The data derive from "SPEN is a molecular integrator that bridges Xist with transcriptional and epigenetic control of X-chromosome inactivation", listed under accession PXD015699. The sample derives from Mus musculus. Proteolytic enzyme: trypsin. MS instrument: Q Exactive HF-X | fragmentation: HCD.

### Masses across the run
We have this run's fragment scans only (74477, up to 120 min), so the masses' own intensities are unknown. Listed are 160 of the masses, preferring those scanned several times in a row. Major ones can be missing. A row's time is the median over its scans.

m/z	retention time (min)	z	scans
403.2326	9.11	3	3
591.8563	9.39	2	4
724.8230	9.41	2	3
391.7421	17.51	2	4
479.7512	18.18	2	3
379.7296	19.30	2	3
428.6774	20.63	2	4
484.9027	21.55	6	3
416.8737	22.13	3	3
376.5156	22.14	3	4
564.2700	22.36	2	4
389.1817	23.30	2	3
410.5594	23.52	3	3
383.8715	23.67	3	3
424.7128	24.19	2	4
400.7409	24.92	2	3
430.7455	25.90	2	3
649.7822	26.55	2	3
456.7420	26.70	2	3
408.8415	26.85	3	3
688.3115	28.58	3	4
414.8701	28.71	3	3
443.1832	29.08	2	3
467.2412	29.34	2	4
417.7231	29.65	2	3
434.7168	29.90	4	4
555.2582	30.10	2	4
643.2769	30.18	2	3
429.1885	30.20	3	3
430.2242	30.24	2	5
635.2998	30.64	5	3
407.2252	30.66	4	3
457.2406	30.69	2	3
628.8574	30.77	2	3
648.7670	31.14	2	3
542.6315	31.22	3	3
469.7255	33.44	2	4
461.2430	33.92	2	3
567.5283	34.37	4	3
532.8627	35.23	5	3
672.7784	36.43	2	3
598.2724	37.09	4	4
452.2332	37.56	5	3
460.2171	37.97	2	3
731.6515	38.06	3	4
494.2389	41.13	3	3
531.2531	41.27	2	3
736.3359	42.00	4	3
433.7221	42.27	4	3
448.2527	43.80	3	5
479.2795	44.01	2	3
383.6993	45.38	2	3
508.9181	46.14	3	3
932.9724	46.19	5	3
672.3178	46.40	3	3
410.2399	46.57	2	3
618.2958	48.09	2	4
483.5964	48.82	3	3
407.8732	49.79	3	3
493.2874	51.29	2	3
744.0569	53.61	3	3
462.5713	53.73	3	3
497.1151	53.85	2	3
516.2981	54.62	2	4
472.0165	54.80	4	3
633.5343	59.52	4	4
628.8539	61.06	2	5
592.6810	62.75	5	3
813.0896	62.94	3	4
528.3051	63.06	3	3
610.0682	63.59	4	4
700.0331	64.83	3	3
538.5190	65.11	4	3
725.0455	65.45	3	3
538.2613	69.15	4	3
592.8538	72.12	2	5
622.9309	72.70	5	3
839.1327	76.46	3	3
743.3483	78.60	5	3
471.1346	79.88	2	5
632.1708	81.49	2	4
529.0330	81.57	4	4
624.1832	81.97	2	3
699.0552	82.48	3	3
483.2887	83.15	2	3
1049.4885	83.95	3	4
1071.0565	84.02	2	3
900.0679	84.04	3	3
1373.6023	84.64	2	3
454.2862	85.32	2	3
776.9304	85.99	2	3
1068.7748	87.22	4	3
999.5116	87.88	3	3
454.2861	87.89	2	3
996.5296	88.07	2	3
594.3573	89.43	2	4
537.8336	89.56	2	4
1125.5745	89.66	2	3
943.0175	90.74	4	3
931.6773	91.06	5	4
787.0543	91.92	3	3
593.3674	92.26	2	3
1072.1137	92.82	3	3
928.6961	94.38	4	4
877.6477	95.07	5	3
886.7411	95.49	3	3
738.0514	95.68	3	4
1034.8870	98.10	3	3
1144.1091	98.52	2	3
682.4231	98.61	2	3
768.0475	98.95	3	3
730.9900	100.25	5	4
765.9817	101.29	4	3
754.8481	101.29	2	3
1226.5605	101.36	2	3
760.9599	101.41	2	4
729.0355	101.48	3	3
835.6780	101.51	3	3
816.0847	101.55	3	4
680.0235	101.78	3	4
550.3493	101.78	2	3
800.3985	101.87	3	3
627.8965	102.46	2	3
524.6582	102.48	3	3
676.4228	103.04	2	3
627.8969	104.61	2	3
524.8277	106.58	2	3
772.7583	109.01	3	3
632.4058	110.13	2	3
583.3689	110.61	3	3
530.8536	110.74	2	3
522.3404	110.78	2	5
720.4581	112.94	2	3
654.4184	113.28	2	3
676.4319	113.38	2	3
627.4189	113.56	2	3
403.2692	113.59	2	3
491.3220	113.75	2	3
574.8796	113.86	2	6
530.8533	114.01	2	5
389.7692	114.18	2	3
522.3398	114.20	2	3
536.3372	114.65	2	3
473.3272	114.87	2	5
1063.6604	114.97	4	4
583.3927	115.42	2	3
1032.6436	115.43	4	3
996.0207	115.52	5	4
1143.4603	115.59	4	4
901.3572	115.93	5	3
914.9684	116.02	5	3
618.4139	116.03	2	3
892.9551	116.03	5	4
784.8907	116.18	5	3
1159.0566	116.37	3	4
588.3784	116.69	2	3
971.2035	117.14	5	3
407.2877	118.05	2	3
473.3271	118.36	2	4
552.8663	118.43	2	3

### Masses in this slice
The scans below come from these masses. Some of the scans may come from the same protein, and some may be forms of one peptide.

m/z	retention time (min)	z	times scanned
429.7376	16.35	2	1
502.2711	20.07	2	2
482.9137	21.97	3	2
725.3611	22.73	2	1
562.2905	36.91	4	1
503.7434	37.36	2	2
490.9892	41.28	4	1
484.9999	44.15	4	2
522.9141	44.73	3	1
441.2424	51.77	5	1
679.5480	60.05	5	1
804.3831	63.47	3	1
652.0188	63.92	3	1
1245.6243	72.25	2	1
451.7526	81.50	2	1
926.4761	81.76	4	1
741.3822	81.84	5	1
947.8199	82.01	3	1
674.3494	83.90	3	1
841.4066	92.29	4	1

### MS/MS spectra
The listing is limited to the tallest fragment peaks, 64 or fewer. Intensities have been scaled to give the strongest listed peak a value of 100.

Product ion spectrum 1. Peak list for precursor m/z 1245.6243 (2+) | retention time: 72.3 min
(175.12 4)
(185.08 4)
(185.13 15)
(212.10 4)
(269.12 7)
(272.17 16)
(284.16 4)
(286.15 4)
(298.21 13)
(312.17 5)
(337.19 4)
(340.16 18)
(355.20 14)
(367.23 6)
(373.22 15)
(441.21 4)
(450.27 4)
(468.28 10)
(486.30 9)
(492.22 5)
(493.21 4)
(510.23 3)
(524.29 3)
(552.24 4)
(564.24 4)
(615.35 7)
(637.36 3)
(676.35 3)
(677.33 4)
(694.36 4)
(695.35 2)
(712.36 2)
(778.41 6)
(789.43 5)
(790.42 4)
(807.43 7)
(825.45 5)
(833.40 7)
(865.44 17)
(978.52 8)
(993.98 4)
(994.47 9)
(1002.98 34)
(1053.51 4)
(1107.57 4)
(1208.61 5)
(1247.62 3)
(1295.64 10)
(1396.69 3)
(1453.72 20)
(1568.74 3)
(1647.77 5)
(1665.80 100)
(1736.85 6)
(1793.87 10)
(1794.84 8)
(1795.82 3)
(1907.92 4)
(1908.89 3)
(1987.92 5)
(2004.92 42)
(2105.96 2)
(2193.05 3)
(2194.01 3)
Putative peptide: ALLSTPNGAPDGTSTEISYEITPR [99%]
Fragment matches: 175.12 y1+, 185.13 b2+, 212.10 PN internal, 269.12 PNG internal, 272.17 y2+, 298.21 b3+, 340.16 PNGA internal, 367.23 b4-H2O+, 373.22 y3+, 468.28 b5-H2O+, 486.30 y4+, 552.24 PNGAPD internal, 615.35 y5+, 778.41 y6+, 807.43 b9-H2O+, 825.45 b9+, 833.40 y15++, 865.44 y7+, 978.52 y8+, 993.98 y19-H2O++, 994.47 y19-NH3++, 1002.98 y19++, 1053.51 y20++, 1107.57 y9+, 1208.61 y10+, 1295.64 y11+, 1396.69 y12+, 1453.72 y13+, 1568.74 y14+, 1647.77 y15-H2O+, 1665.80 y15+, 1736.85 y16+, 1793.87 y17+, 1907.92 y18+, 1987.92 b20-NH3+, 2004.92 b20+, 2193.05 y21+

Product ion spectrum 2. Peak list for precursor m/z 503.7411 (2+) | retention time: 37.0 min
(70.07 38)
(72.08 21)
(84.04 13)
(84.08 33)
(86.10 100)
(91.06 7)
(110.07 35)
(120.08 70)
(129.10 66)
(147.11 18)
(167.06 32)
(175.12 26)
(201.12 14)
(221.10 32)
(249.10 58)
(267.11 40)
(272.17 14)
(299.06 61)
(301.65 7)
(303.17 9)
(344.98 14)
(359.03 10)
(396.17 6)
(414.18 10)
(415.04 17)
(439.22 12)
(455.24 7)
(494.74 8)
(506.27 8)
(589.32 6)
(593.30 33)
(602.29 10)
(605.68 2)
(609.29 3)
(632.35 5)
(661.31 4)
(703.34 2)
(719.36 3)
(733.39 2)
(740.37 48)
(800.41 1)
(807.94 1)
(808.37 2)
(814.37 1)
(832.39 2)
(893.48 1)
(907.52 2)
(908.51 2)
Putative peptide: EHFSFSPR [99%]
Fragment matches: 70.07 P immonium, 84.04 E-H2O immonium, 110.07 H immonium, 120.08 F immonium, 175.12 y1+, 249.10 b2-H2O+, 267.11 b2+, 272.17 y2+, 396.17 b3-H2O+, 414.18 b3+, 439.22 y7++, 494.74 p-H2O++, 506.27 y4+, 593.30 y5+, 740.37 y6+

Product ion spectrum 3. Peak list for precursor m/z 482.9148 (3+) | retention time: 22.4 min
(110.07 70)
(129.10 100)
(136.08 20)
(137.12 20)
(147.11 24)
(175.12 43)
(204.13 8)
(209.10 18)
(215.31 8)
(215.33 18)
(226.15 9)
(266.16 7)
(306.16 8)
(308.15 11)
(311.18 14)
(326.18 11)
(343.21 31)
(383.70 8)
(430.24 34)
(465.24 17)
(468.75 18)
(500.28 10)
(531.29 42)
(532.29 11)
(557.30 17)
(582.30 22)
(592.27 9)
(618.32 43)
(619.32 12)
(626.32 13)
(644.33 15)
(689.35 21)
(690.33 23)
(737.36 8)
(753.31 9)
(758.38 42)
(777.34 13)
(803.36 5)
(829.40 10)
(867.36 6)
Putative peptide: RELTGSNASTSPAR [99%]
Fragment matches: 175.12 y1+, 326.18 y3-NH3+, 343.21 y3+, 430.24 y4+, 500.28 b4+, 531.29 y5+, 557.30 b5+, 618.32 y6+, 626.32 b6-H2O+, 644.33 b6+, 689.35 y7+, 758.38 b7+

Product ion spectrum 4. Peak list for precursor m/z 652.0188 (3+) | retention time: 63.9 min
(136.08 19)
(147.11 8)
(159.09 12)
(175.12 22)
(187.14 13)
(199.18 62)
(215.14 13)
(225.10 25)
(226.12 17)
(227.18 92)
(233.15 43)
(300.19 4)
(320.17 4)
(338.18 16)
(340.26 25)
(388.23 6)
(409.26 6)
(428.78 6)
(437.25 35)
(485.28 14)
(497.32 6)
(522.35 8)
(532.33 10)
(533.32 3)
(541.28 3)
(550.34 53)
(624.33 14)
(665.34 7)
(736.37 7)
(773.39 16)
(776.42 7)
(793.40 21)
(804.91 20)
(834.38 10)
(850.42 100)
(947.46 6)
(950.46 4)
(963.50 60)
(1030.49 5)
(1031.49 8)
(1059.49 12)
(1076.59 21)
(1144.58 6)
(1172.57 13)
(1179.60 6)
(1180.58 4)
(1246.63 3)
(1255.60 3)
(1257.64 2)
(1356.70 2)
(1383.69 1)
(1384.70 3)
Putative peptide: HSLVLPQGGVEEHGPAITL [99%]
Fragment matches: 215.14 y2-H2O+, 225.10 b2+, 226.12 GPA internal, 233.15 y2+, 300.19 SLV internal, 320.17 b3-H2O+, 338.18 b3+, 388.23 b7++, 409.26 a4+, 437.25 b4+, 532.33 b5-H2O+, 550.34 b5+, 804.91 b16++, 1179.60 y12+, 1246.63 b12+, 1383.69 b13+
Another precursor seems to contribute: LLILGGANVNYR (2+, m/z 651.88): 175.12 y1+, 227.18 b2+, 340.26 b3+, 665.34 y5+, 736.37 y6+, 793.40 y7+, 850.42 y8+, 963.50 y9+, 1076.59 y10+

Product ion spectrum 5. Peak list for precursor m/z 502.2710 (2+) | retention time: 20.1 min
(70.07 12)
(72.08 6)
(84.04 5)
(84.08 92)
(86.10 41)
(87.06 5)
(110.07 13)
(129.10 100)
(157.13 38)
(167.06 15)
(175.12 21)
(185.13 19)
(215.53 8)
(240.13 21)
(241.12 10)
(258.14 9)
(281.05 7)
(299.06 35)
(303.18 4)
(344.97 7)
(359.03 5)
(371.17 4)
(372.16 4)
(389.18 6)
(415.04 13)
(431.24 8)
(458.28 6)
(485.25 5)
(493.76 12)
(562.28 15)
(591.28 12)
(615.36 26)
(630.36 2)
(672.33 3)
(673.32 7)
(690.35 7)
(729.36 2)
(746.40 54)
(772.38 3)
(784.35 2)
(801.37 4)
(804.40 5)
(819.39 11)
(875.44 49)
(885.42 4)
Putative peptide: KEMIAQQR [99%]
Fragment matches: 84.04 E-H2O immonium, 84.08 K-NH3 immonium, 86.10 L/I immonium, 175.12 y1+, 240.13 b2-H2O+, 241.12 b2-NH3+, 258.14 b2+, 303.18 y2+, 371.17 b3-H2O+, 372.16 b3-NH3+, 389.18 b3+, 431.24 y3+, 493.76 p-NH3++, 615.36 y5+, 729.36 y6-NH3+, 746.40 y6+, 875.44 y7+

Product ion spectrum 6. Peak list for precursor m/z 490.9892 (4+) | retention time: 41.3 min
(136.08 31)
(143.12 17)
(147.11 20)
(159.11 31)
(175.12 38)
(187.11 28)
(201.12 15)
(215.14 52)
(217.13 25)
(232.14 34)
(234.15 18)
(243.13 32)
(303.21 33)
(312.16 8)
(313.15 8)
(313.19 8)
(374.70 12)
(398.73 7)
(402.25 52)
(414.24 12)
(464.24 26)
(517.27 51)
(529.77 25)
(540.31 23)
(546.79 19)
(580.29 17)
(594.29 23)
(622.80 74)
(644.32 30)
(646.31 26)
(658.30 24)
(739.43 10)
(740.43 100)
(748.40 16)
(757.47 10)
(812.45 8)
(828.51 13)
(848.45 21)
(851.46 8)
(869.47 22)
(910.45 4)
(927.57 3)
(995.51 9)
Putative peptide: RTGRPEVMMEGAEDGLGR [99%]
Fragment matches: 175.12 y1+, 232.14 y2+, 398.73 b7++, 402.25 y4+, 464.24 b8++, 517.27 y5+, 529.77 b9++, 594.29 b10++, 622.80 b11++, 646.31 y6+, 910.45 b8-NH3+

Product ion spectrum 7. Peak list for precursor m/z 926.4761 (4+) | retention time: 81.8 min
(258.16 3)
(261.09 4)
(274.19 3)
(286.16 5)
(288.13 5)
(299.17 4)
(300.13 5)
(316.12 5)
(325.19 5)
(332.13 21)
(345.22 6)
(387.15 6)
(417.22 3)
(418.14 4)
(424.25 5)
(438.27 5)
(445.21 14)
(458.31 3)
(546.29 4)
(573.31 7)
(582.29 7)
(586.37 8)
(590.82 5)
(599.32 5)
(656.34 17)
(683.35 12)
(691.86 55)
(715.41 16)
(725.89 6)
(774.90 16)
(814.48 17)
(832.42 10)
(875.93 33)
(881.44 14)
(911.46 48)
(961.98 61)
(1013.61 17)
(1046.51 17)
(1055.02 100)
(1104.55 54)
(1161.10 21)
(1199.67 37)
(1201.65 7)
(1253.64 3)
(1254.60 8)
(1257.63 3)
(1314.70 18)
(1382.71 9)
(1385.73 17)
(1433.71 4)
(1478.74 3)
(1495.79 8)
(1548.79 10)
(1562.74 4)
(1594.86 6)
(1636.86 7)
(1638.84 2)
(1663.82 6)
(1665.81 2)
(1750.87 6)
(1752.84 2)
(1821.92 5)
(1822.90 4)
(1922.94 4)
Putative peptide: AMELKPLNVSNNALVWTASDYADGEAKVEQLAVR [99%]
Fragment matches: 258.16 VW-CO internal, 261.09 ME internal, 274.19 y2+, 286.16 VW internal, 288.13 WT internal, 299.17 NAL internal, 300.13 NNA internal, 316.12 SNN internal, 325.19 PLN internal, 332.13 b3+, 345.22 y3+, 417.22 a4+, 424.25 PLNV internal, 445.21 b4+, 458.31 y4+, 573.31 b5+, 586.37 y5+, 599.32 b11++, 656.34 b12++, 683.35 b13-NH3++, 691.86 b13++, 715.41 y6+, 774.90 y14++, 814.48 y7+, 832.42 y15++, 875.93 y16++, 911.46 y17++, 961.98 y18++, 1013.61 y9+, 1046.51 y19-NH3++, 1055.02 y19++, 1104.55 y20++, 1161.10 y21++, 1199.67 y11+, 1253.64 y23++, 1314.70 y12+, 1382.71 b13+, 1385.73 y13+, 1495.79 b14+, 1548.79 y14+, 1594.86 b15+, 1663.82 y15+, 1750.87 y16+, 1922.94 y18+

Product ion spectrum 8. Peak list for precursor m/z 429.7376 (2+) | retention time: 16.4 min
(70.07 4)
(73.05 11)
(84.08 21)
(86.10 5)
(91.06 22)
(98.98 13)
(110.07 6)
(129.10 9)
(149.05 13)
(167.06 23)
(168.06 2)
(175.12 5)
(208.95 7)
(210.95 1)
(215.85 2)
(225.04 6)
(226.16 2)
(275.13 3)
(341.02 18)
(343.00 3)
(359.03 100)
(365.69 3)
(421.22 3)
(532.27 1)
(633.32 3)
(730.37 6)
Putative peptide: KPTVEER [90%]
Fragment matches: 70.07 P immonium, 84.08 K-NH3 immonium, 175.12 y1+, 226.16 b2+, 365.69 y6++, 421.22 p-NH3++, 532.27 y4+, 633.32 y5+, 730.37 y6+

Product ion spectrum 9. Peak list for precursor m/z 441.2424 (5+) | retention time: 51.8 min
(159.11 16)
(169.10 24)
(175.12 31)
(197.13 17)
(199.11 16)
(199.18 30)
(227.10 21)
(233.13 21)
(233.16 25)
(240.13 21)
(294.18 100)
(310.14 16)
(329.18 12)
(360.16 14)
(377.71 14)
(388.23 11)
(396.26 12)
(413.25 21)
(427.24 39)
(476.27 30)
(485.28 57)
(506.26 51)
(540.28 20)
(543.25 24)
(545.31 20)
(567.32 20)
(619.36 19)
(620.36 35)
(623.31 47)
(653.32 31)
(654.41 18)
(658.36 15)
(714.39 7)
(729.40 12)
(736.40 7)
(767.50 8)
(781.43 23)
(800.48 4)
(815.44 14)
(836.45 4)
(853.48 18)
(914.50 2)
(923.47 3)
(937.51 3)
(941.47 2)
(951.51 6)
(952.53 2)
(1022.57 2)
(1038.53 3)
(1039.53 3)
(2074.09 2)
Putative peptide: KEAEKPAVPETAGIKFPDFK [99%]
Fragment matches: 240.13 b2-H2O+, 294.18 y2+, 329.18 b3+, 360.16 FPD internal, 377.71 b7++, 396.26 KPAV internal, 427.24 b8++, 476.27 y8++, 506.26 y4+, 736.40 b7-H2O+, 781.43 y6+, 836.45 b8-NH3+, 853.48 b8+, 937.51 y17++, 1022.57 y9+, 2074.09 y19+

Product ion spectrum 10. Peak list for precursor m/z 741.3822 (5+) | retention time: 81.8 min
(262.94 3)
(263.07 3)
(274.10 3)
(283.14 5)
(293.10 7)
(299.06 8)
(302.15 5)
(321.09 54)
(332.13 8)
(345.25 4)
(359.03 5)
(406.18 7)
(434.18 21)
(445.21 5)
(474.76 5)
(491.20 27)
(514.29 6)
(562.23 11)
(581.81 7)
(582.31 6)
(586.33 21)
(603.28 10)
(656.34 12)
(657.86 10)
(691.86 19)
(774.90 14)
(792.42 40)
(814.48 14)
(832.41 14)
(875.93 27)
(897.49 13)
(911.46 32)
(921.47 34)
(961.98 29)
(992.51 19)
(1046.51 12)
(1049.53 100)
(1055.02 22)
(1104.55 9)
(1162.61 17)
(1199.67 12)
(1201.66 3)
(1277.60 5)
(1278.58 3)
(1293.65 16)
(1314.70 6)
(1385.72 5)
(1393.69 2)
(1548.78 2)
The same neutral mass as scan 7, in a different charge state and at about the same time. Recurring here: scan 7's y14+, y14++, y15++, y16++, y17++, y18++, y19++ and y20++.
Putative peptide: AMELKPLNVSNNALVWTASDYADGEAKVEQLAVR [90%]
Fragment matches: 274.10 ASD internal, 332.13 b3+, 445.21 b4+, 656.34 b12++, 657.86 y12++, 691.86 b13++, 774.90 y14++, 814.48 y7+, 832.41 y15++, 875.93 y16++, 897.49 b8+, 911.46 y17++, 961.98 y18++, 1046.51 y19-NH3++, 1055.02 y19++, 1104.55 y20++, 1199.67 y11+, 1293.65 b12-H2O+, 1314.70 y12+, 1385.72 y13+, 1548.78 y14+

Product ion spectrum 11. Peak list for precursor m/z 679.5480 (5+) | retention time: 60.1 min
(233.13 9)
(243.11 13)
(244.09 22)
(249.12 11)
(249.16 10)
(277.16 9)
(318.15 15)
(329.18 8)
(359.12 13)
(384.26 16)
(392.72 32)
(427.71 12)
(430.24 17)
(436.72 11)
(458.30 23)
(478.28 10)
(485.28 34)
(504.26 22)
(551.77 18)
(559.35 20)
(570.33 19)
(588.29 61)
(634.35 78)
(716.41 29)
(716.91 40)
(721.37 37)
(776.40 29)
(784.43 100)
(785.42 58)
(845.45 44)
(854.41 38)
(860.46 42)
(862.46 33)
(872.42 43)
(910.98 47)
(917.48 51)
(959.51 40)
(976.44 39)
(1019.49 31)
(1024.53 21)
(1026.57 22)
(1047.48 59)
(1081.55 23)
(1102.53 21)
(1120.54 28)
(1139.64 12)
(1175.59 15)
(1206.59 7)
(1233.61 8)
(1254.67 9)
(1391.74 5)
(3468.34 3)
Putative peptide: NQGRTEVSFTLNEDLANIHDIGGKPASVSAPR [90%]
Fragment matches: 243.11 b2+, 244.09 NE internal, 249.12 FT internal, 329.18 TLN internal, 359.12 NED internal, 392.72 y8++, 427.71 b8-H2O++, 430.24 y4+, 436.72 b8++, 485.28 y10++, 551.77 b10-H2O++, 570.33 y12++, 784.43 y8+, 845.45 y17++, 854.41 b8-H2O+, 872.42 b8+, 959.51 y19++, 1019.49 b9+, 1026.57 y11+, 1102.53 b10-H2O+, 1120.54 b10+, 1233.61 b11+, 1254.67 y13+, 1391.74 y14+

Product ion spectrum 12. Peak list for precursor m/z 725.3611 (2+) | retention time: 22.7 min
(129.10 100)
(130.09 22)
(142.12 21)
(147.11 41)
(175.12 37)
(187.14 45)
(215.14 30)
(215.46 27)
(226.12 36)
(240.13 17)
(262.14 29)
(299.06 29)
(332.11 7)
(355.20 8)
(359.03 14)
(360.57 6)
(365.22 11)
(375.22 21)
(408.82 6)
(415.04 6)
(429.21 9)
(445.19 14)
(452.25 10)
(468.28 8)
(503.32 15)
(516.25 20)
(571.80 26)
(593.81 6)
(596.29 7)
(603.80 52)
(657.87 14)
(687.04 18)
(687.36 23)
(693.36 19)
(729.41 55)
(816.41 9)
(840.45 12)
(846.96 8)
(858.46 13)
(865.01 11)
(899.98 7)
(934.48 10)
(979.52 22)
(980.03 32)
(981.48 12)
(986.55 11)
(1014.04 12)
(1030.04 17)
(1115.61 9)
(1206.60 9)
Putative peptide: ATAPQTQHVSPM(ox)R(+10) [50%]
Fragment matches: 226.12 b3-H2O+, 365.22 y3-CH4SO+, 429.21 y3+, 452.25 y4-CH4SO+, 516.25 y4+, 571.80 y10-CH4SO++, 603.80 y10++, 693.36 p-CH4SO++, 934.48 b9+, 981.48 y8+, 1206.60 y10+

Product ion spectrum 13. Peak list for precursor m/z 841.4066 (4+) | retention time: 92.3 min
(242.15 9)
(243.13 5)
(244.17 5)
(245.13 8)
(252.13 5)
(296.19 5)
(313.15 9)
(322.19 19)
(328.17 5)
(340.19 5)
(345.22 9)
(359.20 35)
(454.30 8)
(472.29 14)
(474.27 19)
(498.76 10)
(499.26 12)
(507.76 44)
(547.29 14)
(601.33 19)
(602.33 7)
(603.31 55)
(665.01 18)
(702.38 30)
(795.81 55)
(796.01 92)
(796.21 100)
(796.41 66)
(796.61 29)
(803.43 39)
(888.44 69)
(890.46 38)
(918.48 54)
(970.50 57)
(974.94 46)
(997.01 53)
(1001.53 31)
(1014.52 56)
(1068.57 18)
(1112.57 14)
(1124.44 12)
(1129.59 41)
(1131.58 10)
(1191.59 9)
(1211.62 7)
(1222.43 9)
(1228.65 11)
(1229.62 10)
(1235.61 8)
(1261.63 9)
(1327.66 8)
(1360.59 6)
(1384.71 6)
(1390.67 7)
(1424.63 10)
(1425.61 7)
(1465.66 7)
Putative peptide: MPVGDFFEERDTPEGLQWVQLSAEEIPSR [90%]
Fragment matches: 328.17 b3+, 340.19 EIP internal, 359.20 y3+, 472.29 y4+, 601.33 y5+, 888.44 y8+, 974.94 b17++, 1001.53 y9+, 1112.57 y10-NH3+, 1129.59 y10+, 1211.62 y11-NH3+, 1228.65 y11+, 1424.63 b12+

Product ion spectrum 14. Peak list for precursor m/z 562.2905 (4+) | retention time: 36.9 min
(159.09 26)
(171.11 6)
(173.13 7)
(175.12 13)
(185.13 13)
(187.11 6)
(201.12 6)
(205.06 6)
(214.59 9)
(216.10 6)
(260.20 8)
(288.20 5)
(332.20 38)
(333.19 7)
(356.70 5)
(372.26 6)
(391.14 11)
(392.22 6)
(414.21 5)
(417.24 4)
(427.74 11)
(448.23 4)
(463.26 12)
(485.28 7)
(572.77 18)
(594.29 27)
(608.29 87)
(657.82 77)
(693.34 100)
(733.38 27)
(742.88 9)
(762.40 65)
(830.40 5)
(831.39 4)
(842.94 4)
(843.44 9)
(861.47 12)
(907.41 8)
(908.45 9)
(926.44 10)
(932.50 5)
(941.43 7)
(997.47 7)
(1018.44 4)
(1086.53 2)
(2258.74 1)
Putative peptide: ARADREETTGGAVAVSGSGDVLK [90%]
Fragment matches: 171.11 AV internal, 187.11 VS internal, 216.10 TGG internal, 260.20 y2+, 414.21 b4+, 572.77 b11++, 608.29 b12++, 657.82 b13++, 693.34 b14++, 742.88 b15++, 762.40 y8+, 830.40 y18-NH3++, 861.47 y9+, 932.50 y10+

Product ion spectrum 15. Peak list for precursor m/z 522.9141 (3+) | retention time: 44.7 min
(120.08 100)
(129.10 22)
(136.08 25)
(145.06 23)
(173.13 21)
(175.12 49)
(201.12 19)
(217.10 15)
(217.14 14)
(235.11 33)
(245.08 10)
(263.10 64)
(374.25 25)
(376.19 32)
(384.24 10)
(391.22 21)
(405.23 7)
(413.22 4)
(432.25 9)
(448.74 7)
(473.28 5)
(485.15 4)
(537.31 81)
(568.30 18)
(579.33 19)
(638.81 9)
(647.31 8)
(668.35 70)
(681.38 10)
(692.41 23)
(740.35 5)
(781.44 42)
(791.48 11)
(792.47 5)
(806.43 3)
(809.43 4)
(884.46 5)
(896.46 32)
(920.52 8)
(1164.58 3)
Putative peptide: SGEEDEEVLFKER [99%]
Fragment matches: 120.08 F immonium, 145.06 b2+, 175.12 y1+, 432.25 y3+, 579.33 y4+, 638.81 y10-NH3++, 647.31 y10++, 692.41 y5+, 740.35 y12++, 791.48 y6+, 920.52 y7+, 1164.58 y9+

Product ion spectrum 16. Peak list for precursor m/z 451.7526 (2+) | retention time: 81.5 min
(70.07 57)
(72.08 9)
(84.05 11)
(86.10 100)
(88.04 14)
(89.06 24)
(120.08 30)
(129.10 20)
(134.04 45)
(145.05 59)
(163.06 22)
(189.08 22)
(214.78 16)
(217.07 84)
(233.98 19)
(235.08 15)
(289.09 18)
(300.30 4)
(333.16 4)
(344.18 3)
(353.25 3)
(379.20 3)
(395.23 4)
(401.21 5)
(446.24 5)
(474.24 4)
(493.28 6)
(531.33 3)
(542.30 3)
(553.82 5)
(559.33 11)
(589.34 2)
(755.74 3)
Putative peptide: LIFQGPLD [90%]
Fragment matches: 70.07 P immonium, 84.05 Q-NH3 immonium, 86.10 L/I immonium, 88.04 D immonium, 120.08 F immonium, 134.04 y1+, 333.16 FQG internal, 344.18 y3+, 401.21 y4+, 446.24 IFQG internal, 531.33 a5+, 542.30 b5-NH3+, 559.33 b5+

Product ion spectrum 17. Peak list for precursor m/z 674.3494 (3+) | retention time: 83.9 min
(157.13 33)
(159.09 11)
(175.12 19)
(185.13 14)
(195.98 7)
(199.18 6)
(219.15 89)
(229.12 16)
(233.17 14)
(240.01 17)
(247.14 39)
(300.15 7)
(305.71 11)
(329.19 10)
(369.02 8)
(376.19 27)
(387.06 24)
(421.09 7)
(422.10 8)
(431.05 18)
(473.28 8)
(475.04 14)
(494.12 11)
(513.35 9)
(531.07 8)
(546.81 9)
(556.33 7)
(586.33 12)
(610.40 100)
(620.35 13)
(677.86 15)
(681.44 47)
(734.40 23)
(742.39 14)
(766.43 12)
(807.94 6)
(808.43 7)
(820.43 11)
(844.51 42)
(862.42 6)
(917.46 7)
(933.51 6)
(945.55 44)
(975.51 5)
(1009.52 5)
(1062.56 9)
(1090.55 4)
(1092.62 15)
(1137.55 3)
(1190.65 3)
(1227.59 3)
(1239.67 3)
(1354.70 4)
Putative peptide: AETDHLFDLSR(+10)R(+10)FDLR(+10) [50%]
Fragment matches: 185.13 y1+, 546.81 y8++, 677.86 y10++, 734.40 y11++, 862.42 b14++, 975.51 y15++, 1092.62 y8+, 1190.65 y9-NH3+, 1354.70 y10+

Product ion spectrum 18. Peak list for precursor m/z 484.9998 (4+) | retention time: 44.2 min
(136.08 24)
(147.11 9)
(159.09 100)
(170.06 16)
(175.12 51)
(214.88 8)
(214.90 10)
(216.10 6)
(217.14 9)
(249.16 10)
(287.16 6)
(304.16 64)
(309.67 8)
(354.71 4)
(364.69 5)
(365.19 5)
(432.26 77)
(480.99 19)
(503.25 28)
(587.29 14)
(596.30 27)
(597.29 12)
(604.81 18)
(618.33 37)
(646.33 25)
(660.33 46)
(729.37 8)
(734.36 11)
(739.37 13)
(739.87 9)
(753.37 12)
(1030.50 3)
Putative peptide: LYRWDRDVSQWKER [99%]
Fragment matches: 136.08 Y immonium, 159.09 W immonium, 175.12 y1+, 216.10 SQ internal, 249.16 a2+, 304.16 y2+, 309.67 y4++, 364.69 y5-H2O++, 365.19 y5-NH3++, 432.26 y3+, 503.25 b7++, 587.29 b9-H2O++, 596.30 b9++, 618.33 y4+, 646.33 p+++, 660.33 b10++, 729.37 y5-NH3+, 734.36 b5+, 753.37 b11++, 1030.50 y8-NH3+

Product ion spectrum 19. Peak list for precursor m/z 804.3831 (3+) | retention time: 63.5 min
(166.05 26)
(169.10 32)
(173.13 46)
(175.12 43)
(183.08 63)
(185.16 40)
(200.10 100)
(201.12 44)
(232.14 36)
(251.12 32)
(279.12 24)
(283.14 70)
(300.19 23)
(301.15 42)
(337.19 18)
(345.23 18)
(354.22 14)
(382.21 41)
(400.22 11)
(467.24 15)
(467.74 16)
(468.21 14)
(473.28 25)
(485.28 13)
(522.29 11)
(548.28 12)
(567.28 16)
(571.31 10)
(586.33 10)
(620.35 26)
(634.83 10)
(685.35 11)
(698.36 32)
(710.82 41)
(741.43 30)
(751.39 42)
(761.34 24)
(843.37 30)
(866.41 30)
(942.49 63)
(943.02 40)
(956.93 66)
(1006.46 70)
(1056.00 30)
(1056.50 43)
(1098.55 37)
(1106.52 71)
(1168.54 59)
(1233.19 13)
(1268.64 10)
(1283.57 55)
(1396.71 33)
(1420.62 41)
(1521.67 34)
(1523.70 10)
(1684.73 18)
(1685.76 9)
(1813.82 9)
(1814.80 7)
Putative peptide: AQTVVVEYTHDSNTDMFQIGR [99%]
Fragment matches: 173.13 TV-CO internal, 175.12 y1+, 183.08 b2-NH3+, 200.10 b2+, 201.12 TV internal, 232.14 y2+, 251.12 MF-CO internal, 279.12 MF internal, 283.14 b3-H2O+, 300.19 TVV internal, 301.15 b3+, 345.23 y3+, 382.21 b4-H2O+, 400.22 b4+, 473.28 y4+, 620.35 y5+, 710.82 y12++, 751.39 y6+, 761.34 y13++, 866.41 y7+, 956.93 y16++, 1006.46 y17++, 1056.00 y18++, 1056.50 y18++ 13C, 1106.52 y19++, 1168.54 y10+, 1283.57 y11+, 1420.62 y12+, 1521.67 y13+, 1684.73 y14+

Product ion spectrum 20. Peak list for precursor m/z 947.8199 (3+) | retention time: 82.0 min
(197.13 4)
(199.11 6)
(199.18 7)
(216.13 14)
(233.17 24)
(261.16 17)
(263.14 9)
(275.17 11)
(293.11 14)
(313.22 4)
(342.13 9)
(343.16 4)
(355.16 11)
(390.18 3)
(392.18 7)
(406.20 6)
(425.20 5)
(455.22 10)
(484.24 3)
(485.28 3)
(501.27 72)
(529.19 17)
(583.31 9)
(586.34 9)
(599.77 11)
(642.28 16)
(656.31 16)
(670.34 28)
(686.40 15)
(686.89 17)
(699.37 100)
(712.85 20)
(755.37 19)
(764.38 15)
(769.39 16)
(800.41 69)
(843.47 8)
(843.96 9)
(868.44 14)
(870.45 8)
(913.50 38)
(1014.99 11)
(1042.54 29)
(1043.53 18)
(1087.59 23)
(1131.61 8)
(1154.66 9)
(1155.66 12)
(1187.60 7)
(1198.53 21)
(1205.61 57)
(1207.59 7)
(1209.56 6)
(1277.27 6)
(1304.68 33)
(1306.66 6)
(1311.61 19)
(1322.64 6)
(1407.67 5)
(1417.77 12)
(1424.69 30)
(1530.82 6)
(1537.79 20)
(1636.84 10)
Putative peptide: SKPEDLPSDNDILIVYELTPTPEQK [99%]
Fragment matches: 199.11 b2-NH3+, 216.13 b2+, 263.14 VY internal, 275.17 y2+, 293.11 YE internal, 342.13 PED internal, 343.16 NDI internal, 355.16 PEQ internal, 392.18 VYE internal, 406.20 YEL internal, 425.20 b4-NH3+, 455.22 PEDL internal, 484.24 y4-NH3+, 501.27 y4+, 529.19 PSDND internal, 599.77 b11++, 656.31 b12++, 670.34 b6+, 699.37 y6+, 712.85 b13++, 769.39 b14++, 800.41 y7+, 913.50 y8+, 1042.54 y9+, 1187.60 y10-H2O+, 1198.53 b11+, 1205.61 y10+, 1304.68 y11+, 1311.61 b12+, 1407.67 b13-NH3+, 1424.69 b13+, 1537.79 b14+, 1636.84 b15+

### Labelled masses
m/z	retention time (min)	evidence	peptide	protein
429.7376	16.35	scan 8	KPTVEER	Ranbp2
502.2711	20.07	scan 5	KEMIAQQR	Smndc1
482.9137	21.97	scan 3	RELTGSNASTSPAR	Baz2a
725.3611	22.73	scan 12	ATAPQTQHVSPM(ox)R(+10) (only a guess)	Eef1d, if the peptide is right
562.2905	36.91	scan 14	ARADREETTGGAVAVSGSGDVLK	Baz2a
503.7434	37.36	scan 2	EHFSFSPR	Baz2a
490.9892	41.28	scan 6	RTGRPEVMMEGAEDGLGR	Baz2a
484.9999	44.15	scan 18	LYRWDRDVSQWKER	Ranbp2
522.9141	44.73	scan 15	SGEEDEEVLFKER	Ranbp2
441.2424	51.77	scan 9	KEAEKPAVPETAGIKFPDFK	Dmap1
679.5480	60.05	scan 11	NQGRTEVSFTLNEDLANIHDIGGKPASVSAPR	Gtf2f2
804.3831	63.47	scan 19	AQTVVVEYTHDSNTDMFQIGR	Peli1
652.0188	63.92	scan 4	HSLVLPQGGVEEHGPAITL	Pard6g
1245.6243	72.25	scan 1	ALLSTPNGAPDGTSTEISYEITPR	Baz2a
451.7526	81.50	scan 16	LIFQGPLD	Peli1 (or a close relative)
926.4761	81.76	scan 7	AMELKPLNVSNNALVWTASDYADGEAKVEQLAVR	Ranbp2
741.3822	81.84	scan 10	AMELKPLNVSNNALVWTASDYADGEAKVEQLAVR	Ranbp2
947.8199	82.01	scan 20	SKPEDLPSDNDILIVYELTPTPEQK	Ranbp2
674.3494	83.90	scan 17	AETDHLFDLSR(+10)R(+10)FDLR(+10) (only a guess)	Dmap1, if the peptide is right
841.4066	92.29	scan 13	MPVGDFFEERDTPEGLQWVQLSAEEIPSR	Baz2a

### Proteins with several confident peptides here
- Scans 1, 2, 3, 6, 13 and 14: 6 peptides of Bromodomain adjacent to zinc finger domain protein 2A (Baz2a, Q91YE5). These scans cover residues 513-535, 600-636, 1014-1031, 1164-1177 and 1603-1626 of its 1889 residues.
- Scans 7, 8, 10, 15, 18 and 20: 5 peptides of E3 SUMO-protein ligase RanBP2 (Ranbp2, Q9ERU9). These scans cover residues 2458-2482, 2552-2558, 2754-2766, 2769-2782 and 2819-2852 of its 3053 residues.
- Scans 16 and 19: 2 peptides of E3 ubiquitin-protein ligase pellino homolog 1 (Peli1, Q8C669). These scans cover residues 84-104 and 411-418 of its 418 residues. 1 of the peptides could also come from a close relative.